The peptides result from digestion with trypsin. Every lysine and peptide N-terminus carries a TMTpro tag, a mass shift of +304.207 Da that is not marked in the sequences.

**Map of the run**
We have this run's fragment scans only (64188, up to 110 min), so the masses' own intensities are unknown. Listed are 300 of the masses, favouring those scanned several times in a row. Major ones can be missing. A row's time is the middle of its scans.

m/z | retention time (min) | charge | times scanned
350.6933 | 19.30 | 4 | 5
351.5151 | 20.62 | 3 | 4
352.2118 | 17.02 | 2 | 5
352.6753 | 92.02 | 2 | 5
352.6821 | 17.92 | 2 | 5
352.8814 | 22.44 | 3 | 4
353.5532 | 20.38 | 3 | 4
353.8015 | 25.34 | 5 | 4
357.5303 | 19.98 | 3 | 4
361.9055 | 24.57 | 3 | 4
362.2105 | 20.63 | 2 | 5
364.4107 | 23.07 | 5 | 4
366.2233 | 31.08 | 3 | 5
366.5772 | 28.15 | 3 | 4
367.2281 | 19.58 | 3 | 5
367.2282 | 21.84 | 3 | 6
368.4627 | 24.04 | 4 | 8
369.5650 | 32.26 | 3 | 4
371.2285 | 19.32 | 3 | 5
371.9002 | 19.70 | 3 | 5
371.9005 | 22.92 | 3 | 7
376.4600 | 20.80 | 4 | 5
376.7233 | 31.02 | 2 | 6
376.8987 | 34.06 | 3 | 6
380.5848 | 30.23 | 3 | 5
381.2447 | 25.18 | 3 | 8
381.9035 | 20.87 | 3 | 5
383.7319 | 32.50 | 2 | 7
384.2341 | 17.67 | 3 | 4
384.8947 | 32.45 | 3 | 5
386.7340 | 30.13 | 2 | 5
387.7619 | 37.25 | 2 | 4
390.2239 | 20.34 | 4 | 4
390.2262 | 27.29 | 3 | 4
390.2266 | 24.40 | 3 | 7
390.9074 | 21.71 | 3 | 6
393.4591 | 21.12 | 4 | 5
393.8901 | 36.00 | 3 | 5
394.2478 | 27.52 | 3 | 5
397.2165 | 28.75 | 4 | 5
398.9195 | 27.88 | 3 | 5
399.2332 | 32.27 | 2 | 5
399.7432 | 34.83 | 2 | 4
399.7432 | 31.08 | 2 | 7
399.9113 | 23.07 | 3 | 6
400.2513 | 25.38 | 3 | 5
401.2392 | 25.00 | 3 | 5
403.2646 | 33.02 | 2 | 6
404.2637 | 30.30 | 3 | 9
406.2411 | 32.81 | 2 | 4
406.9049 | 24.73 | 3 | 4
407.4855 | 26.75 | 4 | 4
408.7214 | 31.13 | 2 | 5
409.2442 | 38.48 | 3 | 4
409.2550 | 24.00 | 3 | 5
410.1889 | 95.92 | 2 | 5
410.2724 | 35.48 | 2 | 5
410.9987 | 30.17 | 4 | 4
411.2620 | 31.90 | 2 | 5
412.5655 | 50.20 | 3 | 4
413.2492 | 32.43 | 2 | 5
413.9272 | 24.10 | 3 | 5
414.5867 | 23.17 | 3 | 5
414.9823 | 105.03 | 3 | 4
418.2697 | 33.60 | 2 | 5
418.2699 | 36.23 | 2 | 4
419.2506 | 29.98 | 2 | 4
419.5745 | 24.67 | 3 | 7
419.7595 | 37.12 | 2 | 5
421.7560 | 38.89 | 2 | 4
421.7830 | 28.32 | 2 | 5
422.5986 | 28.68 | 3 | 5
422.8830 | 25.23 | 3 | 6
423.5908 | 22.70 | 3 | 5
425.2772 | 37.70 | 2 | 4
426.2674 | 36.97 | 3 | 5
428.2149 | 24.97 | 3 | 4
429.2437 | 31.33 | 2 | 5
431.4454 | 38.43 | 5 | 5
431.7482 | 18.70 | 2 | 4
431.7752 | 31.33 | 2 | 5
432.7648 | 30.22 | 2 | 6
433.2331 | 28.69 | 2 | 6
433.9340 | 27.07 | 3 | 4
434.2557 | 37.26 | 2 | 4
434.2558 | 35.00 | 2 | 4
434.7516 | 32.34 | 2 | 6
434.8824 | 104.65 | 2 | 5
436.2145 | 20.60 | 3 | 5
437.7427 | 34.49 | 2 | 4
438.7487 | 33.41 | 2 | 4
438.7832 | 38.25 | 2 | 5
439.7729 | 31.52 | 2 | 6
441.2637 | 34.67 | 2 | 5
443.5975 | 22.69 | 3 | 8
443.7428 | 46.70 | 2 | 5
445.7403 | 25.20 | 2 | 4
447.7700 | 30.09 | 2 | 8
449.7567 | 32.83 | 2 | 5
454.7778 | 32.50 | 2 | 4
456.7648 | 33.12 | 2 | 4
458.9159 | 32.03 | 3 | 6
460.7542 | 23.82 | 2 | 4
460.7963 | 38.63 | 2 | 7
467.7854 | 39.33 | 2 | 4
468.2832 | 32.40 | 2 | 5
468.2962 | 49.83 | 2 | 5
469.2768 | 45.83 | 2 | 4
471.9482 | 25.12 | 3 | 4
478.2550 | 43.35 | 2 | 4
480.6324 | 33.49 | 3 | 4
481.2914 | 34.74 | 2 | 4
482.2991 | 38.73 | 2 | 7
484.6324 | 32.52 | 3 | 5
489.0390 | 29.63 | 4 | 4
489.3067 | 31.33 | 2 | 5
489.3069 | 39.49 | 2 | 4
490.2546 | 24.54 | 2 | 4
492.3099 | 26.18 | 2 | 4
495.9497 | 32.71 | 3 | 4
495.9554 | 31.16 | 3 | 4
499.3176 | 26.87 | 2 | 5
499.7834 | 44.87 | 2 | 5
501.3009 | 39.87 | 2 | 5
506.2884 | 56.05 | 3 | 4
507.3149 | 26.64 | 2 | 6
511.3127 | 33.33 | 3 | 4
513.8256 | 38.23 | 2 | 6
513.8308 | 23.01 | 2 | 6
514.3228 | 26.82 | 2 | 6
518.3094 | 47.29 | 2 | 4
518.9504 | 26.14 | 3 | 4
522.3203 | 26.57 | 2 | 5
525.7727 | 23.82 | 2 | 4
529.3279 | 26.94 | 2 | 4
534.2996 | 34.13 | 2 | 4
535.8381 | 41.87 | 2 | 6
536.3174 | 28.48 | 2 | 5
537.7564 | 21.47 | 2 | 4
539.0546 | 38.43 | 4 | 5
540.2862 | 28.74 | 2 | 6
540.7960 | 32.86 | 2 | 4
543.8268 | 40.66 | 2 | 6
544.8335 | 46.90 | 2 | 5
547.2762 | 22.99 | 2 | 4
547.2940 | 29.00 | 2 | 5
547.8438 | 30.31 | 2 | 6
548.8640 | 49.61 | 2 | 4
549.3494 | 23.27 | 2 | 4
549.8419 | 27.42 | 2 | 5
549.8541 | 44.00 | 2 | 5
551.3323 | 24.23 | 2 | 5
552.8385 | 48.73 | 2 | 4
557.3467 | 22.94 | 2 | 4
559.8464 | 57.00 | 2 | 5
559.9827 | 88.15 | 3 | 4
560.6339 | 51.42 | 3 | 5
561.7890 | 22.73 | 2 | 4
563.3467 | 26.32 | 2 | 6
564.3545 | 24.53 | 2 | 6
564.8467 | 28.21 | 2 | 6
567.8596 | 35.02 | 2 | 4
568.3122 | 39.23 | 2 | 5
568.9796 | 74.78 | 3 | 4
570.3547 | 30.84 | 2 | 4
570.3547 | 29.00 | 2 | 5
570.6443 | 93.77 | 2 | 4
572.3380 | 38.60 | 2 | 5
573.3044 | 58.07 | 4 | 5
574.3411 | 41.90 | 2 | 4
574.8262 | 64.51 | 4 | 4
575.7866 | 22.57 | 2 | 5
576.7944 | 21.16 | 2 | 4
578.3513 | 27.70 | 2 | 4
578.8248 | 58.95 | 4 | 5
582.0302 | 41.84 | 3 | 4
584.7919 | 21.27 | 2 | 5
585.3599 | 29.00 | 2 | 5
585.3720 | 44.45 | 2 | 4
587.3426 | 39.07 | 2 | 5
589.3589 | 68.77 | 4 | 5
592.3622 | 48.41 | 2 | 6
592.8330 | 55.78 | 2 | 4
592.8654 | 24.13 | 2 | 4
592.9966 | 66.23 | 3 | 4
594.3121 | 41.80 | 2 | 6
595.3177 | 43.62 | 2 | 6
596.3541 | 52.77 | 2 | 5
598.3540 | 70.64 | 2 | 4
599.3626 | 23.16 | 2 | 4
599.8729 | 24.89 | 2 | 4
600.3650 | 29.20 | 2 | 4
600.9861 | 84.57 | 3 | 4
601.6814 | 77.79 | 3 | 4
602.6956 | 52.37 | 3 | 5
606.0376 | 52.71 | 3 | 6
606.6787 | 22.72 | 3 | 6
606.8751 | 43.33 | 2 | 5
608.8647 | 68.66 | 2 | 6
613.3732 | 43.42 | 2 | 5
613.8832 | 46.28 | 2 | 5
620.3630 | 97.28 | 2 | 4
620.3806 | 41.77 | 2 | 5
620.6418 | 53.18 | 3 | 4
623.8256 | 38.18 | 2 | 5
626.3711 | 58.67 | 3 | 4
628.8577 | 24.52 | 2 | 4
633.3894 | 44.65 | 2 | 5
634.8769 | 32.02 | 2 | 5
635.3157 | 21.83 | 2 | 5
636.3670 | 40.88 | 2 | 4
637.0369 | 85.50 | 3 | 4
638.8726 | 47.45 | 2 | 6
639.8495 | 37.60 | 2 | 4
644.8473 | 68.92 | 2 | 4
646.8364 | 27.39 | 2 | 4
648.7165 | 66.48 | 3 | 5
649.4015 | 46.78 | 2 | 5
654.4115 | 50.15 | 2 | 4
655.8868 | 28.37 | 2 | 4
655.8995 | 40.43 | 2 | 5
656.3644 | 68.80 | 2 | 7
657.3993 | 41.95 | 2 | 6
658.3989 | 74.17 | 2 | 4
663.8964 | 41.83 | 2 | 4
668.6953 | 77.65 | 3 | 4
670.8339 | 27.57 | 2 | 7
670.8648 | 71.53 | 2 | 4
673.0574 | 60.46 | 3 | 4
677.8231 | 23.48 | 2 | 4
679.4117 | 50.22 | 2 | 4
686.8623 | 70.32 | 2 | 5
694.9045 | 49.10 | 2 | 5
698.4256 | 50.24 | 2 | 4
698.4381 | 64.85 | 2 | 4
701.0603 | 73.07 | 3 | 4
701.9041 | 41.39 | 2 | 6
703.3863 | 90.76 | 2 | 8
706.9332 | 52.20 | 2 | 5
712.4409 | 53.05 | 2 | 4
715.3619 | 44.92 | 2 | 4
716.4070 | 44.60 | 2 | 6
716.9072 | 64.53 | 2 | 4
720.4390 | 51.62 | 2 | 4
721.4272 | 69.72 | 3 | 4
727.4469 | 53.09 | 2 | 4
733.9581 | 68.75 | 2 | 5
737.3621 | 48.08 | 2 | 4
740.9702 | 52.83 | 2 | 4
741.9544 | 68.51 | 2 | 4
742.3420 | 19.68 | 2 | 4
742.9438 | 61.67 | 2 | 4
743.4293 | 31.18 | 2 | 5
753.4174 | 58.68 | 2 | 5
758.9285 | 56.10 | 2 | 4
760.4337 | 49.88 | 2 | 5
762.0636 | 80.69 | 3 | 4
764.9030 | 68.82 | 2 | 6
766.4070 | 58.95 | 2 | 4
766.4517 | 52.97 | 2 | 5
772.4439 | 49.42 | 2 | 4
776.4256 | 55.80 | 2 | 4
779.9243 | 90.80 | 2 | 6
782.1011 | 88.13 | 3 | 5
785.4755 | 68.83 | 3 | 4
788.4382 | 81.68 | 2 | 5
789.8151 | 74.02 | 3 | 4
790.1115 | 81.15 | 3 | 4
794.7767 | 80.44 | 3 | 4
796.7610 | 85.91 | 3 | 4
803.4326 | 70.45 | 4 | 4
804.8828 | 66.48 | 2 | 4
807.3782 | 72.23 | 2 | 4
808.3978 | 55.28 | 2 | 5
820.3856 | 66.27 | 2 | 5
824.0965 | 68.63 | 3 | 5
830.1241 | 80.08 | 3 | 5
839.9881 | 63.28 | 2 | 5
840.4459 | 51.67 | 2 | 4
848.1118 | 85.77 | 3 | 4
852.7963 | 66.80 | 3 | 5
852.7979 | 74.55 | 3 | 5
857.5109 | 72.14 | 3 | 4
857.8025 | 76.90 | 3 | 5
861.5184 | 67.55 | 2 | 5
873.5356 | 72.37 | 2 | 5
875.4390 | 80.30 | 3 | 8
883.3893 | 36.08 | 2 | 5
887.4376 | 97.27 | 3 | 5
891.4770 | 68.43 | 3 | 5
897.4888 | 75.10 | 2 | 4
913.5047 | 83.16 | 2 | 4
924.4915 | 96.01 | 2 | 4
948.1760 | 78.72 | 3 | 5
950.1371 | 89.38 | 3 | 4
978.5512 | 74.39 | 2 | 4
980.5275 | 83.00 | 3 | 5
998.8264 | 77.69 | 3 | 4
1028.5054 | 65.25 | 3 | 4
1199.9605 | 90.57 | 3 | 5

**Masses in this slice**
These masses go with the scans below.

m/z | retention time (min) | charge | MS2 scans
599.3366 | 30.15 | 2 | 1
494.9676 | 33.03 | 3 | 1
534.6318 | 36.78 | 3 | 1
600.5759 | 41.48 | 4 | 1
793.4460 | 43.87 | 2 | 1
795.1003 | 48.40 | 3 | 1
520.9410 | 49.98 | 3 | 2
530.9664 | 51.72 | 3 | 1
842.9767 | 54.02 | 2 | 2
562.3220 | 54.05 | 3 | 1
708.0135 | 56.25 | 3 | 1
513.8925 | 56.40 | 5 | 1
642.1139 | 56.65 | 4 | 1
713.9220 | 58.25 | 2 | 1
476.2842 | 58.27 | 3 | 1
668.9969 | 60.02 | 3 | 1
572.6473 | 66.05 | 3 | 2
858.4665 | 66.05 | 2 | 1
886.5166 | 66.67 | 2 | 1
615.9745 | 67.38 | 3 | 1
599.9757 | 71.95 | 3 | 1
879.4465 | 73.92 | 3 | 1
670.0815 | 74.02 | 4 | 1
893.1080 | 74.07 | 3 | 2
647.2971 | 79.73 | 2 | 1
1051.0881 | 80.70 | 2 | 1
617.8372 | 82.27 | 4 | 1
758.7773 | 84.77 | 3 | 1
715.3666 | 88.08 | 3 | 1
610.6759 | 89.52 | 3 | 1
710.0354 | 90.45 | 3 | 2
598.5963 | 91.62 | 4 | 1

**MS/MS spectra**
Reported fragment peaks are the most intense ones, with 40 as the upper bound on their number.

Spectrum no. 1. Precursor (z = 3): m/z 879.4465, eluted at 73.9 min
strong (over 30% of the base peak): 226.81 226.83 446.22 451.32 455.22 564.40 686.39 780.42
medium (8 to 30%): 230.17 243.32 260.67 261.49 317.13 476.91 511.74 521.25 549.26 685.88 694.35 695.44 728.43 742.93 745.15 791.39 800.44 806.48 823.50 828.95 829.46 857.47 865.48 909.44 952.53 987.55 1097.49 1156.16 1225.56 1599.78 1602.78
Shortlist: {"NM(ox)QNTMGQVTTSAEQMLK": "confident"}
Peak identities: int. MGQ at 317.13 | y_1 at 451.32 | y_2 at 564.40 | b_3 at 694.35 | y_3 at 695.44 | y_4-NH3 at 806.48 | y_4 at 823.50 | b_5 at 909.44 | y_5 at 952.53 | b_7 at 1097.49 | b_8 at 1225.56

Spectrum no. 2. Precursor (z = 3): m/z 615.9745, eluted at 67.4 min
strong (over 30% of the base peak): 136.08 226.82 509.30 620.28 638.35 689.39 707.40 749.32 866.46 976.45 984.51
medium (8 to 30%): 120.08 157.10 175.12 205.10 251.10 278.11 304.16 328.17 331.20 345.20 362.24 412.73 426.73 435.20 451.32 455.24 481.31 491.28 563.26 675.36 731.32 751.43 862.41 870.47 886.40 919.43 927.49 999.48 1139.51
Shortlist: {"GFPTYGGLEGGAMER": "confident"}
Peak identities: immonium F at 120.08 | immonium Y at 136.08 | y_1 at 175.12 | int. YGG at 278.11 | y_2 at 304.16 | b_1 at 362.24 | y_3 at 435.20 | a_2 at 481.31 | b_2 at 509.30 | y_5 at 563.26 | y_6 at 620.28 | b_4-H2O at 689.39 | b_4 at 707.40 | y_7-H2O at 731.32 | y_7 at 749.32 | y_8 at 862.41 | b_5 at 870.47 | y_9 at 919.43 | b_6 at 927.49 | y_10 at 976.45 | b_7 at 984.51 | y_11 at 1139.51

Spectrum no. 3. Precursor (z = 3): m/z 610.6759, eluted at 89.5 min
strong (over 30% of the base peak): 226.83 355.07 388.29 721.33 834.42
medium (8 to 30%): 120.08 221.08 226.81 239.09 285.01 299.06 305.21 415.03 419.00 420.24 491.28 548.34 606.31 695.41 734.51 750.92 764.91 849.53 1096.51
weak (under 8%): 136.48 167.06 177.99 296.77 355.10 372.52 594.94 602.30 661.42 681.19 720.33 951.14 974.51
Shortlist: {"DADDLFDKLGI": "confident"}
Peak identities: immonium F at 120.08 | tag ion at 305.21 | b_1 at 420.24 | b_2 at 491.28 | b_3 at 606.31 | int. DKL at 661.42 | int. FDK at 695.41 | b_4 at 721.33 | y_4 at 734.51 | b_8++ at 764.91 | b_5 at 834.42 | y_5 at 849.53 | b_7 at 1096.51

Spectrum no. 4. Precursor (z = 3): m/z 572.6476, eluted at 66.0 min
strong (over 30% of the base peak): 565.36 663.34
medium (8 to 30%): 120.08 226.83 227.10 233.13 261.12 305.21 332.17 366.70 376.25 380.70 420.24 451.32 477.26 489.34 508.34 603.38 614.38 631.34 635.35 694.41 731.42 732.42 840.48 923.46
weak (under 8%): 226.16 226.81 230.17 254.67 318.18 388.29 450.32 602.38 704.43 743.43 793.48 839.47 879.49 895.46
Shortlist: {"DGWPYVEGGK": "confident"}
Peak identities: y_1++ at 226.16 | int. PY-CO at 233.13 | y_2++ at 254.67 | int. PY at 261.12 | tag ion at 305.21 | b_1 at 420.24 | y_1 at 451.32 | b_2 at 477.26 | y_2 at 508.34 | y_3 at 565.36 | a_3 at 635.35 | b_3 at 663.34 | y_4 at 694.41 | y_5 at 793.48 | a_5 at 895.46 | b_5 at 923.46

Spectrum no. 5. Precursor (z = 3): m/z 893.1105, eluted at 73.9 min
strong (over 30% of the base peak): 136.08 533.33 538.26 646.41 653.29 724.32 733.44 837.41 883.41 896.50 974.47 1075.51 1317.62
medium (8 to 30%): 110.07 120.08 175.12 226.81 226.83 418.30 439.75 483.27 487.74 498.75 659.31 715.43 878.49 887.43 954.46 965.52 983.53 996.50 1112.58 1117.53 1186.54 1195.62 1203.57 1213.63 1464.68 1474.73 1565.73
Shortlist: {"LDLSYSETFNQTHLADAYER": "confident"}
Peak identities: immonium H at 110.07 | immonium F at 120.08 | immonium Y at 136.08 | y_1 at 175.12 | b_1 at 418.30 | y_8++ at 487.74 | b_2 at 533.33 | y_4 at 538.26 | b_3 at 646.41 | y_5 at 653.29 | y_11++ at 659.31 | b_4-H2O at 715.43 | y_6 at 724.32 | b_4 at 733.44 | y_7 at 837.41 | b_5-H2O at 878.49 | precursor-NH3+++ at 887.43 | b_5 at 896.50 | b_6-H2O at 965.52 | y_8 at 974.47 | b_6 at 983.53 | y_9 at 1075.51 | b_7 at 1112.58 | y_10-NH3 at 1186.54 | b_8-H2O at 1195.62 | y_10 at 1203.57 | b_8 at 1213.63 | y_11 at 1317.62 | y_12 at 1464.68 | b_10 at 1474.73 | y_13 at 1565.73

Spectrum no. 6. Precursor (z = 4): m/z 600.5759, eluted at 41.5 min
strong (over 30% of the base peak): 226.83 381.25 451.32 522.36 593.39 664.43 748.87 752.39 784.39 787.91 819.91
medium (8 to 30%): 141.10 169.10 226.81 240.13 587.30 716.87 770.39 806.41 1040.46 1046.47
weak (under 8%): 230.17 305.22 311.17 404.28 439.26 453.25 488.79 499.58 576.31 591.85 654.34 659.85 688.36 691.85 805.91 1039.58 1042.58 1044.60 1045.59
Shortlist: {"VTREDVM(ox)SSGGGAAPAAAK": "confident"}
Peak identities: int. AP-CO at 141.10 | int. AP at 169.10 | int. AAP at 240.13 | tag ion at 305.22 | int. AAPA at 311.17 | y_5++ at 381.25 | b_1 at 404.28 | y_1 at 451.32 | b_5++ at 453.25 | y_2 at 522.36 | b_7++ at 576.31 | y_3 at 593.39 | b_9-H2O++ at 654.34 | y_4 at 664.43 | b_10++ at 691.85 | b_12++ at 748.87 | b_13++ at 784.39 | b_14++ at 819.91

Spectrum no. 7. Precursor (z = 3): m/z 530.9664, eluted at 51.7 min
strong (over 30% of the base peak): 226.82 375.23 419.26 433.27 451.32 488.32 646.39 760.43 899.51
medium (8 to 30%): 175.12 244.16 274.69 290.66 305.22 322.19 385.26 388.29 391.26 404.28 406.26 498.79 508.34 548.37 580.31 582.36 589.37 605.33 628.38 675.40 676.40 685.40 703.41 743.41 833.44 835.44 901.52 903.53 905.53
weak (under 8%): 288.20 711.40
Shortlist: {"NLNGQNGTISLR": "confident"}
Peak identities: y_1 at 175.12 | y_2 at 288.20 | tag ion at 305.22 | y_3 at 375.23 | a_1 at 391.26 | b_1 at 419.26 | y_4 at 488.32 | y_5 at 589.37 | b_3-H2O at 628.38 | b_3 at 646.39 | b_4-H2O at 685.40 | b_4 at 703.41 | y_7-NH3 at 743.41 | y_7 at 760.43

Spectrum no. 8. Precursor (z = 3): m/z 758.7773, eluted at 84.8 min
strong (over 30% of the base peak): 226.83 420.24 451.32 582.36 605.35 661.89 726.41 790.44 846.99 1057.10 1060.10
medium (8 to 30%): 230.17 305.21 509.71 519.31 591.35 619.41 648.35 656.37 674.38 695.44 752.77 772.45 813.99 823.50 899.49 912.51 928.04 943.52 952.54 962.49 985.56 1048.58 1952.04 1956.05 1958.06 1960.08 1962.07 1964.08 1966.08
Shortlist: {"DVEKELEQLMK": "confident"}
Peak identities: tag ion at 305.21 | b_1 at 420.24 | y_1 at 451.32 | b_2 at 519.31 | y_2 at 582.36 | b_5++ at 605.35 | b_3 at 648.35 | b_6++ at 661.89 | y_3 at 695.44 | b_7++ at 726.41 | precursor-H2O+++ at 752.77 | b_8++ at 790.44 | y_8++ at 813.99 | y_4 at 823.50 | b_9++ at 846.99 | b_10++ at 912.51 | y_10++ at 928.04 | y_5 at 952.54

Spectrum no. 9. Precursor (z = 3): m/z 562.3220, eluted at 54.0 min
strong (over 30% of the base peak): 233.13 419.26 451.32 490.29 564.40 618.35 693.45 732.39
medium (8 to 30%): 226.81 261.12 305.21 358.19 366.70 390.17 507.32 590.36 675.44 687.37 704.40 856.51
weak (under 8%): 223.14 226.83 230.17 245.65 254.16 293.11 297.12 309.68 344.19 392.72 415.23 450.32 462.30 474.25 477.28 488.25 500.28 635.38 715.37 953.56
Shortlist: {"NAQNPYELK": "confident"}
Peak identities: int. PY-CO at 233.13 | int. PY at 261.12 | int. YE at 293.11 | tag ion at 305.21 | int. PYE at 390.17 | b_1 at 419.26 | y_1 at 451.32 | a_2 at 462.30 | y_5++ at 477.28 | b_2 at 490.29 | y_2 at 564.40 | a_3 at 590.36 | b_3 at 618.35 | y_3-H2O at 675.44 | y_3 at 693.45 | a_4 at 704.40 | b_4-NH3 at 715.37 | b_4 at 732.39 | y_4 at 856.51 | y_5 at 953.56

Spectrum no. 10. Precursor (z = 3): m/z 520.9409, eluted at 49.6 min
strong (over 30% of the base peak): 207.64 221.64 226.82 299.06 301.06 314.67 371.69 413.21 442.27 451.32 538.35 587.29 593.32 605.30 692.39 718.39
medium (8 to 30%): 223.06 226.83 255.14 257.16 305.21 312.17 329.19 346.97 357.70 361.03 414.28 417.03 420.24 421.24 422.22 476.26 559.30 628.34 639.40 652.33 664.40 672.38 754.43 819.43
Shortlist: no reliable match

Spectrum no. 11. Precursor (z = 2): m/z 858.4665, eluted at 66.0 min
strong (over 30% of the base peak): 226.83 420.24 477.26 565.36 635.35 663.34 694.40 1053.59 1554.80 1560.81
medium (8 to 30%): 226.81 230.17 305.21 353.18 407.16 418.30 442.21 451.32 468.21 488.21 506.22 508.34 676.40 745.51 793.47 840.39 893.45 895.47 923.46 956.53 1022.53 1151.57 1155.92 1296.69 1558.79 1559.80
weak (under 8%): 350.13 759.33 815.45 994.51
Same neutral mass as scan 4, at another charge and at about the same time. Recurring here: scan 4's b_2, b_3, b_5, y_1, y_2, y_3, y_4 and y_5.
Shortlist: {"DGWPYVEGGK": "confident"}
Peak identities: tag ion at 305.21 | b_1 at 420.24 | y_1 at 451.32 | b_2 at 477.26 | y_2 at 508.34 | y_3 at 565.36 | a_3 at 635.35 | b_3 at 663.34 | y_4-H2O at 676.40 | y_4 at 694.40 | y_5 at 793.47 | a_5 at 895.47 | b_5 at 923.46 | y_6 at 956.53 | b_6 at 1022.53 | y_7 at 1053.59 | b_7 at 1151.57 | y_9 at 1296.69

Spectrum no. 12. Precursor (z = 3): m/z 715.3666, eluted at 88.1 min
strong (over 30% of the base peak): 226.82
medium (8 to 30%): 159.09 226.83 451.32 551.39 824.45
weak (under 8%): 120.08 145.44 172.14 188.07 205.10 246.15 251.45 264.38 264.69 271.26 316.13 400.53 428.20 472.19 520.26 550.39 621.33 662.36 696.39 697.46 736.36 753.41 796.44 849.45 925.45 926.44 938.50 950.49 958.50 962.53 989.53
Shortlist: {"VASM(ox)SEQELLDIFDAR": "fairly confident"}
Peak identities: immonium F at 120.08 | y_2 at 246.15 | y_5 at 621.33 | y_6 at 736.36 | y_7 at 849.45 | b_6 at 925.45 | y_8 at 962.53

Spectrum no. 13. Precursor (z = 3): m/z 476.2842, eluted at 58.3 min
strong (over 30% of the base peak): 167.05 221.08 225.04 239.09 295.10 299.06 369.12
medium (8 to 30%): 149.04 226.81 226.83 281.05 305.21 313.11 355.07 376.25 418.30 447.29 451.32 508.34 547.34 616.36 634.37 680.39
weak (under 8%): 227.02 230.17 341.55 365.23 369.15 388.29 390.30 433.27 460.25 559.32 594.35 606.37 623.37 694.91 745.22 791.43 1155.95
Shortlist: {"IESLGDGK": "confident"}
Peak identities: tag ion at 305.21 | a_1 at 390.30 | b_1 at 418.30 | y_1 at 451.32 | y_2 at 508.34 | b_2 at 547.34 | a_3 at 606.37 | b_3-H2O at 616.36 | y_3 at 623.37 | b_3 at 634.37 | y_4 at 680.39

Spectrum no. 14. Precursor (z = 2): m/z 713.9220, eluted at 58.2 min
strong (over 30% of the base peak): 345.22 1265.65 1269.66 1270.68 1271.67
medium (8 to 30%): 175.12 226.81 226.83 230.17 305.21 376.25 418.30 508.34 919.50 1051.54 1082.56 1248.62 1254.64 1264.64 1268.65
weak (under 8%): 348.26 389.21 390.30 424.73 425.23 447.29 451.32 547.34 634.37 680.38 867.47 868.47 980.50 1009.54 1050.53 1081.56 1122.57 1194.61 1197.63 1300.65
Same neutral mass as scan 13, in a different charge state and at about the same time. Shared peaks include scan 13's b_1, b_2, b_3, y_1, y_2 and y_4.
Shortlist: {"IESLGDGK": "fairly confident"}
Peak identities: tag ion at 305.21 | a_1 at 390.30 | b_1 at 418.30 | y_1 at 451.32 | y_2 at 508.34 | b_2 at 547.34 | b_3 at 634.37 | y_4 at 680.38 | b_6 at 919.50 | y_7 at 1009.54

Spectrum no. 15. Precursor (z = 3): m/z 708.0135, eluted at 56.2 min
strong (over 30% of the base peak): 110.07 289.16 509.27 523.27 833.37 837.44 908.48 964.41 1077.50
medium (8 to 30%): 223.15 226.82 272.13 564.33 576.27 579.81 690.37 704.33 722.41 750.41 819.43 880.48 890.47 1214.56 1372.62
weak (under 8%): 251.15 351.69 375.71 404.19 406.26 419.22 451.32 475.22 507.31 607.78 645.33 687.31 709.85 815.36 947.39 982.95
Shortlist: {"TTGWSAHIMEQTADNR": "confident"}
Peak identities: immonium H at 110.07 | int. HI-CO at 223.15 | int. HI at 251.15 | y_2-NH3 at 272.13 | y_2 at 289.16 | y_3 at 404.19 | b_1 at 406.26 | y_4 at 475.22 | b_2 at 507.31 | b_7++ at 523.27 | b_3 at 564.33 | y_5 at 576.27 | b_8++ at 579.81 | y_10++ at 607.78 | b_9++ at 645.33 | y_6-NH3 at 687.31 | y_6 at 704.33 | b_10++ at 709.85 | a_4 at 722.41 | b_4 at 750.41 | y_7-H2O at 815.36 | b_5-H2O at 819.43 | y_7 at 833.37 | b_5 at 837.44 | a_6 at 880.48 | b_6-H2O at 890.47 | b_6 at 908.48 | y_8-NH3 at 947.39 | y_8 at 964.41 | y_9 at 1077.50 | y_10 at 1214.56 | y_12 at 1372.62

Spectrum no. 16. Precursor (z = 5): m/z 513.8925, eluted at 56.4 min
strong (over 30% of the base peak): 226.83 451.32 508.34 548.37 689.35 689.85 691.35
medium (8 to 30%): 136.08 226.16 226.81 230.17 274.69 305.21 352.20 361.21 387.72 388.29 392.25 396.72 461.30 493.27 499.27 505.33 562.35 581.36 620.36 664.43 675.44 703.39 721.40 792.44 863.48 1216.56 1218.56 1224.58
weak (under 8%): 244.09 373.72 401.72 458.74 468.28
Shortlist: {"SIDTAAAYKNEEGVGK": "confident"}
Peak identities: immonium Y at 136.08 | y_1++ at 226.16 | tag ion at 305.21 | b_1 at 392.25 | y_1 at 451.32 | b_2 at 505.33 | y_2 at 508.34 | b_3 at 620.36 | y_4 at 664.43 | b_4-H2O at 703.39 | b_4 at 721.40 | b_5 at 792.44 | b_6 at 863.48

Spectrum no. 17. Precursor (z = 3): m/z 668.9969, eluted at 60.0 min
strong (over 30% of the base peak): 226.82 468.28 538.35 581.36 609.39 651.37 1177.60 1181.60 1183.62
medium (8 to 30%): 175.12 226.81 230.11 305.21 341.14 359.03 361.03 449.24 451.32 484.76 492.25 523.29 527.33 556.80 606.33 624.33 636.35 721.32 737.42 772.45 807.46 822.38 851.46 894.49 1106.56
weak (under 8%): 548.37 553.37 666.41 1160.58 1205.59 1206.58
Shortlist: {"M(ox)ATLNFNATGGDGYPR": "confident"}
Peak identities: y_1 at 175.12 | tag ion at 305.21 | y_4 at 492.25 | b_2 at 523.29 | b_3-H2O at 606.33 | b_3 at 624.33 | y_7 at 721.32 | b_4 at 737.42 | y_8 at 822.38 | b_5 at 851.46 | b_8 at 1183.62

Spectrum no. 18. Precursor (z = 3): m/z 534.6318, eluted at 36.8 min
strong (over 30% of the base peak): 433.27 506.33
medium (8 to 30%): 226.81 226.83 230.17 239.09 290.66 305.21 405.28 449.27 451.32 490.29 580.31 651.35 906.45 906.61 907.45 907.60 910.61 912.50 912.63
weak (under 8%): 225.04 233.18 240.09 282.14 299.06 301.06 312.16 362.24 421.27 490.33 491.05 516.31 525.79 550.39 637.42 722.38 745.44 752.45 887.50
Shortlist: {"QM(ox)AAQDSVK": "confident"}
Peak identities: tag ion at 305.21 | a_1 at 405.28 | b_1 at 433.27 | y_1 at 451.32 | b_2-CH4SO at 516.31 | y_2 at 550.39 | b_2 at 580.31 | y_3 at 637.42 | b_3 at 651.35 | b_4 at 722.38 | y_4 at 752.45

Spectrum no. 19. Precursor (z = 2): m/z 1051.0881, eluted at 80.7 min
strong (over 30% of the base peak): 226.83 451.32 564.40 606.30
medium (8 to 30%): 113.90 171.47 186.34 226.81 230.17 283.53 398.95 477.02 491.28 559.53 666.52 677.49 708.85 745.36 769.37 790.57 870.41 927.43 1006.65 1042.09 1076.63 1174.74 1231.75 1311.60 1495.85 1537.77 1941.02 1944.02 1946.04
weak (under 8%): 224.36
Shortlist: {"ADDYTGPATDLLLK": "confident"}
Peak identities: y_1 at 451.32 | b_2 at 491.28 | y_2 at 564.40 | b_3 at 606.30 | y_3 at 677.49 | b_4 at 769.37 | y_4 at 790.57 | b_5 at 870.41 | b_6 at 927.43 | y_6 at 1006.65 | precursor-H2O++ at 1042.09 | y_8 at 1174.74 | y_9 at 1231.75 | b_10 at 1311.60 | y_11 at 1495.85 | b_12 at 1537.77

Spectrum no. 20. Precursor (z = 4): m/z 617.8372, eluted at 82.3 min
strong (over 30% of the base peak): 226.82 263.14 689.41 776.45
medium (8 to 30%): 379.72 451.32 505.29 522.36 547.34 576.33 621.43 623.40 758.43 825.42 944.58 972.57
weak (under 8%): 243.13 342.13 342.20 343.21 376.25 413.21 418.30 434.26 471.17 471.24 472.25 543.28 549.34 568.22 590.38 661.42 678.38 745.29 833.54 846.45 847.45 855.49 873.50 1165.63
Shortlist: {"IMEM(ox)LNIPEDEPITAK": "confident"}
Peak identities: b_1 at 418.30 | y_1 at 451.32 | y_2 at 522.36 | b_2 at 549.34 | y_3 at 623.40 | b_3 at 678.38 | b_4 at 825.42 | y_5 at 833.54 | y_6-H2O at 944.58 | b_7 at 1165.63

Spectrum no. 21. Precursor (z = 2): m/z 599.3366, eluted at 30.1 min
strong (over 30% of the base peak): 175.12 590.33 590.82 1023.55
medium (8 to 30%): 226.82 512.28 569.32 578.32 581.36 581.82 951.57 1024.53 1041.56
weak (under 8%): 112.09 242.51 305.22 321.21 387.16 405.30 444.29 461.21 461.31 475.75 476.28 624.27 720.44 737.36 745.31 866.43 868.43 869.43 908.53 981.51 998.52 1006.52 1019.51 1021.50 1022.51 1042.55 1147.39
Shortlist: {"RLYGNDR": "fairly confident"}
Peak identities: immonium R-NH3 at 112.09 | y_1 at 175.12 | tag ion at 305.22 | y_3-NH3 at 387.16 | y_4 at 461.21 | b_1 at 461.31 | b_6++ at 512.28 | precursor-H2O++ at 590.33 | precursor-NH3++ at 590.82 | y_5 at 624.27 | b_3-NH3 at 720.44 | y_6 at 737.36 | b_5 at 908.53 | b_6-NH3 at 1006.52 | b_6 at 1023.55

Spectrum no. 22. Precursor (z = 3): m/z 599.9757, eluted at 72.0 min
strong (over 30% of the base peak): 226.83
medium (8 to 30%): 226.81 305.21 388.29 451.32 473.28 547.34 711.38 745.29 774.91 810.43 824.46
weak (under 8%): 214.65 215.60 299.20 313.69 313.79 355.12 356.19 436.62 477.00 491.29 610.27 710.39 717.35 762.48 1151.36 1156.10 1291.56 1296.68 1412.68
Shortlist: {"WYGLEQDEGALGR": "fairly confident"}
Peak identities: tag ion at 305.21 | y_5 at 473.28 | b_1 at 491.29 | b_3 at 711.38 | y_7 at 717.35 | b_4 at 824.46

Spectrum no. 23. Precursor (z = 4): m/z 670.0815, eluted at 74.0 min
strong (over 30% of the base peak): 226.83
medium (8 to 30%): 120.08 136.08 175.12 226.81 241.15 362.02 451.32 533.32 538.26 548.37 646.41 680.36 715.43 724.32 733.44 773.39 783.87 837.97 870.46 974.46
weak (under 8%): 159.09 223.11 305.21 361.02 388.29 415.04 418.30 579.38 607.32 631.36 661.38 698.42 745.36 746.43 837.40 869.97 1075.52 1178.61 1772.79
The same neutral mass as scan 5, in a different charge state and at about the same time. The peaks in common include that scan's b_3, b_4, y_1, y_4, y_6, y_7, y_8 and y_9.
Shortlist: {"LDLSYSETFNQTHLADAYER": "confident"}
Peak identities: immonium F at 120.08 | immonium Y at 136.08 | y_1 at 175.12 | tag ion at 305.21 | b_1 at 418.30 | b_2 at 533.32 | y_4 at 538.26 | b_3 at 646.41 | b_4-H2O at 715.43 | y_6 at 724.32 | b_4 at 733.44 | y_7 at 837.40 | y_8 at 974.46 | y_9 at 1075.52

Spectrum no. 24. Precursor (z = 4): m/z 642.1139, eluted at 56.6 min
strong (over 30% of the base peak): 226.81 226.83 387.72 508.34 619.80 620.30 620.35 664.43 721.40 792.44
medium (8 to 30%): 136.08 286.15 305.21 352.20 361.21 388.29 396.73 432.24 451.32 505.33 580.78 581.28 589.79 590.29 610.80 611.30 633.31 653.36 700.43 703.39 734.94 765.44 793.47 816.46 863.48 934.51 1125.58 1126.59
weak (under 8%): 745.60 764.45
The same neutral mass as scan 16, at another charge and at about the same time. Shared peaks include that scan's b_2, b_4, b_5, b_6, y_1, y_2 and y_4.
Shortlist: {"SIDTAAAYKNEEGVGK": "confident"}
Peak identities: immonium Y at 136.08 | tag ion at 305.21 | y_1 at 451.32 | b_2 at 505.33 | y_2 at 508.34 | y_4 at 664.43 | b_4-H2O at 703.39 | b_4 at 721.40 | y_8++ at 734.94 | a_5 at 764.45 | b_9++ at 765.44 | b_5 at 792.44 | y_5 at 793.47 | y_9++ at 816.46 | b_6 at 863.48 | b_7 at 934.51

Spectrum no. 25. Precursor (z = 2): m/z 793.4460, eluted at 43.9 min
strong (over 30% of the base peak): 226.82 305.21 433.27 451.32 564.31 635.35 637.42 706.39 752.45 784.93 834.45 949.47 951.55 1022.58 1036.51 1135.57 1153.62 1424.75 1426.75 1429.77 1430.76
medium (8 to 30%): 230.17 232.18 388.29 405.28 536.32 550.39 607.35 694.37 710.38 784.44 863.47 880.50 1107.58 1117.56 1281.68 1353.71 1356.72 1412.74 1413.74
Relative to scan 18, the neutral mass is about 16.00 Da lighter. Shared peaks include scan 18's b_1, y_1, y_2, y_3 and y_4. Shifted by that mass: that scan's b_2 to 564.31, b_3 to 635.35, b_4 to 706.39.
Shortlist: {"QMAAQDSVK": "confident"}
Peak identities: tag ion at 305.21 | a_1 at 405.28 | b_1 at 433.27 | y_1 at 451.32 | a_2 at 536.32 | y_2 at 550.39 | b_2 at 564.31 | a_3 at 607.35 | b_3 at 635.35 | y_3 at 637.42 | b_4 at 706.39 | y_4 at 752.45 | precursor-H2O++ at 784.44 | precursor-NH3++ at 784.93 | b_5 at 834.45 | y_5-NH3 at 863.47 | y_5 at 880.50 | b_6 at 949.47 | y_6 at 951.55 | y_7 at 1022.58 | b_7 at 1036.51 | a_8 at 1107.58 | b_8-H2O at 1117.56 | b_8 at 1135.57 | y_8 at 1153.62

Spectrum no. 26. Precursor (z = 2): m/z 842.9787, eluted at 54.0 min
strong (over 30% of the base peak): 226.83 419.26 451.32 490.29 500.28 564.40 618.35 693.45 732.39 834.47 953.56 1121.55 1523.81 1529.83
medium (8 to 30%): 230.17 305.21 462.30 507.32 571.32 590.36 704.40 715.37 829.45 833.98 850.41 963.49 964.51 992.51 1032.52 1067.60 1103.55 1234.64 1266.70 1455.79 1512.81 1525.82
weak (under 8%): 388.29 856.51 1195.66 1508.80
Same neutral mass as scan 9, in a different charge state and at about the same time. The peaks in common include scan 9's b_2, b_3, b_4, y_1, y_2, y_3, y_4 and y_5.
Shortlist: {"NAQNPYELK": "confident"}
Peak identities: tag ion at 305.21 | b_1 at 419.26 | y_1 at 451.32 | a_2 at 462.30 | b_2 at 490.29 | y_2 at 564.40 | a_3 at 590.36 | b_3 at 618.35 | y_3 at 693.45 | a_4 at 704.40 | b_4-NH3 at 715.37 | b_4 at 732.39 | b_5 at 829.45 | precursor-H2O++ at 833.98 | precursor-NH3++ at 834.47 | y_4 at 856.51 | y_5 at 953.56 | a_6 at 964.51 | b_6 at 992.51 | y_6 at 1067.60 | b_7-H2O at 1103.55 | b_7 at 1121.55 | y_7 at 1195.66 | b_8 at 1234.64 | y_8 at 1266.70

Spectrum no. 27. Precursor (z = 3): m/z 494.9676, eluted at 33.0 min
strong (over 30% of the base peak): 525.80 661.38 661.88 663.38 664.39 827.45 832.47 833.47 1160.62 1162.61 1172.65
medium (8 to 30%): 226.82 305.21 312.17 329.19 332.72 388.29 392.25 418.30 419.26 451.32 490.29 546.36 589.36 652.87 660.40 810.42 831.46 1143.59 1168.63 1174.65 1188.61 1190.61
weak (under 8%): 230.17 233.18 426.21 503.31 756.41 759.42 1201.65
Shortlist: {"NAVTEGRK": "fairly confident"}
Peak identities: tag ion at 305.21 | y_3++ at 332.72 | b_1 at 419.26 | y_1 at 451.32 | b_2 at 490.29 | b_3 at 589.36

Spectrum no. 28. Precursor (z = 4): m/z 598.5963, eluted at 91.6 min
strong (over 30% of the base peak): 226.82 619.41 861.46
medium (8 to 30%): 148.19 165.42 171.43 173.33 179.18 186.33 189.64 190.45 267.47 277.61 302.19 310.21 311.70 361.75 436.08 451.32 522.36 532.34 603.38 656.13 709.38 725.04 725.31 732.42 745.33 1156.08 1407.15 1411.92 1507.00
Shortlist: {"GLGAEELQILESLDPAK": "fairly confident"}
Peak identities: y_3++ at 310.21 | y_1 at 451.32 | y_2 at 522.36 | b_3 at 532.34 | b_4 at 603.38 | y_3 at 619.41 | b_5 at 732.42 | b_6 at 861.46

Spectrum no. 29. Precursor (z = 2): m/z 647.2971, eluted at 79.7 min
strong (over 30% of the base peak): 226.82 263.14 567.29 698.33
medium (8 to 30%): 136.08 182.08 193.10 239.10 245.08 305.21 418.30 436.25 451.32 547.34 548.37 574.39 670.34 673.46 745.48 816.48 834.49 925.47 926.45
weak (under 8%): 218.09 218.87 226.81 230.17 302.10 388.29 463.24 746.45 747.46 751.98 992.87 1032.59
Shortlist: {"MMMIDEGY": "confident"}
Peak identities: immonium Y at 136.08 | y_1 at 182.08 | y_2 at 239.10 | int. DEG at 302.10 | tag ion at 305.21 | b_1 at 436.25 | b_2 at 567.29 | a_3 at 670.34 | b_3 at 698.33 | b_5 at 926.45

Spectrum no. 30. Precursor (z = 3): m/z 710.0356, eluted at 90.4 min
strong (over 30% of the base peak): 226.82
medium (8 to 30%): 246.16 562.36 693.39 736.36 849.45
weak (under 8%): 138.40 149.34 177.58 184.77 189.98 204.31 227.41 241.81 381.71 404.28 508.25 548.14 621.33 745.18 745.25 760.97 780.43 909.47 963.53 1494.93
Against scan 12, the neutral mass is about 15.99 Da lighter. Shared peaks include scan 12's y_2, y_5, y_6 and y_7. Moved by the same mass: scan 12's b_6 to 909.47.
Shortlist: {"VASMSEQELLDIFDAR": "confident"}
Peak identities: y_2 at 246.16 | b_1 at 404.28 | y_4 at 508.25 | b_3 at 562.36 | y_5 at 621.33 | b_4 at 693.39 | y_6 at 736.36 | b_5 at 780.43 | y_7 at 849.45 | b_6 at 909.47

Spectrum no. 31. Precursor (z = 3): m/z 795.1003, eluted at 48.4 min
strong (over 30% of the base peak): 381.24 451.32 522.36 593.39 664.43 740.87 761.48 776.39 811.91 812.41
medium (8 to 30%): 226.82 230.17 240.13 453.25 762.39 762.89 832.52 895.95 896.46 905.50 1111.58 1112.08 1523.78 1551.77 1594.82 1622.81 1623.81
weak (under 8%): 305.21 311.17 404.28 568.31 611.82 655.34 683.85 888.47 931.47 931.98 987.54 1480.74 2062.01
Against scan 6, the neutral mass is about 16.00 Da lighter. Recurring here: that scan's b_1, b_5++, y_1, y_2, y_3, y_4 and y_5++. Moved by the same mass, divided by the ion's charge: scan 6's b_7++ to 568.31, b_10++ to 683.85, b_12++ to 740.87, b_13++ to 776.39, b_14++ to 811.91.
Shortlist: {"VTREDVMSSGGGAAPAAAK": "confident"}
Peak identities: int. AAP at 240.13 | tag ion at 305.21 | int. AAPA at 311.17 | y_5++ at 381.24 | b_1 at 404.28 | y_1 at 451.32 | b_5++ at 453.25 | y_2 at 522.36 | b_7++ at 568.31 | y_3 at 593.39 | b_8++ at 611.82 | b_9++ at 655.34 | y_4 at 664.43 | b_10++ at 683.85 | b_12++ at 740.87 | y_5 at 761.48 | b_13++ at 776.39 | b_14++ at 811.91 | b_14++ isotope at 812.41 | y_6 at 832.52 | b_5-NH3 at 888.47 | b_16++ at 895.95 | b_16++ isotope at 896.46 | b_5 at 905.50 | b_17++ at 931.47 | b_17++ isotope at 931.98 | b_6-NH3 at 987.54 | b_12 at 1480.74 | a_13 at 1523.78 | b_13 at 1551.77 | a_14 at 1594.82 | b_14 at 1622.81 | b_14 isotope at 1623.81

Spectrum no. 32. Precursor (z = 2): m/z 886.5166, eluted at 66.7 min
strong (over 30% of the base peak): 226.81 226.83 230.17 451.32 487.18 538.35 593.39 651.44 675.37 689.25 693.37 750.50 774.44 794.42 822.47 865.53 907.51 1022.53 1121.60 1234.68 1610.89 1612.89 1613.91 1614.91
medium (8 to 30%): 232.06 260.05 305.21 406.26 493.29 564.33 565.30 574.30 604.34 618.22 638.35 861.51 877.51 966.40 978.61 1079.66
Shortlist: {"TSAETIDVLSK": "confident"}
Peak identities: tag ion at 305.21 | b_1 at 406.26 | y_1 at 451.32 | b_2 at 493.29 | y_2 at 538.35 | b_3 at 564.33 | y_3 at 651.44 | b_4 at 693.37 | y_4 at 750.50 | b_5 at 794.42 | y_5 at 865.53 | precursor-H2O++ at 877.51 | b_6 at 907.51 | y_6 at 978.61 | b_7 at 1022.53 | y_7 at 1079.66 | b_8 at 1121.60 | b_9 at 1234.68

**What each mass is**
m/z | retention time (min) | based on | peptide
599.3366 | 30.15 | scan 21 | RLYGNDR
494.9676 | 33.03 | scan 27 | NAVTEGRK
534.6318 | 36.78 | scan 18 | QM(ox)AAQDSVK
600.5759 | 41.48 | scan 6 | VTREDVM(ox)SSGGGAAPAAAK
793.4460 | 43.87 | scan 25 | QMAAQDSVK
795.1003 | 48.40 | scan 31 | VTREDVMSSGGGAAPAAAK
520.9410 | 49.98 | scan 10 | not assigned
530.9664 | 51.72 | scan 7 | NLNGQNGTISLR
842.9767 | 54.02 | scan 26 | NAQNPYELK
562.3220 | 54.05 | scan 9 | NAQNPYELK
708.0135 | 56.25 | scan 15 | TTGWSAHIMEQTADNR
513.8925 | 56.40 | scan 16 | SIDTAAAYKNEEGVGK
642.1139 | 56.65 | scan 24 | SIDTAAAYKNEEGVGK
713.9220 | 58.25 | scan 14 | IESLGDGK
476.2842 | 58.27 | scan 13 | IESLGDGK
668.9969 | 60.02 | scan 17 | M(ox)ATLNFNATGGDGYPR
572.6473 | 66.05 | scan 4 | DGWPYVEGGK
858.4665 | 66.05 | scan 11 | DGWPYVEGGK
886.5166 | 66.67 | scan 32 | TSAETIDVLSK
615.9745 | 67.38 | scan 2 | GFPTYGGLEGGAMER
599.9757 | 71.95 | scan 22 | WYGLEQDEGALGR
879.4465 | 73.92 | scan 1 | NM(ox)QNTMGQVTTSAEQMLK
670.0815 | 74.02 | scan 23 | LDLSYSETFNQTHLADAYER
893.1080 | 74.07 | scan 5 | LDLSYSETFNQTHLADAYER
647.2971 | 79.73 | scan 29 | MMMIDEGY
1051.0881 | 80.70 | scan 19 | ADDYTGPATDLLLK
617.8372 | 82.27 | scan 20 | IMEM(ox)LNIPEDEPITAK
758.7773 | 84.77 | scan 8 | DVEKELEQLMK
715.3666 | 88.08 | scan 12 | VASM(ox)SEQELLDIFDAR
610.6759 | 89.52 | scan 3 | DADDLFDKLGI
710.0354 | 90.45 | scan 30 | VASMSEQELLDIFDAR
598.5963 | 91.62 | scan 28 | GLGAEELQILESLDPAK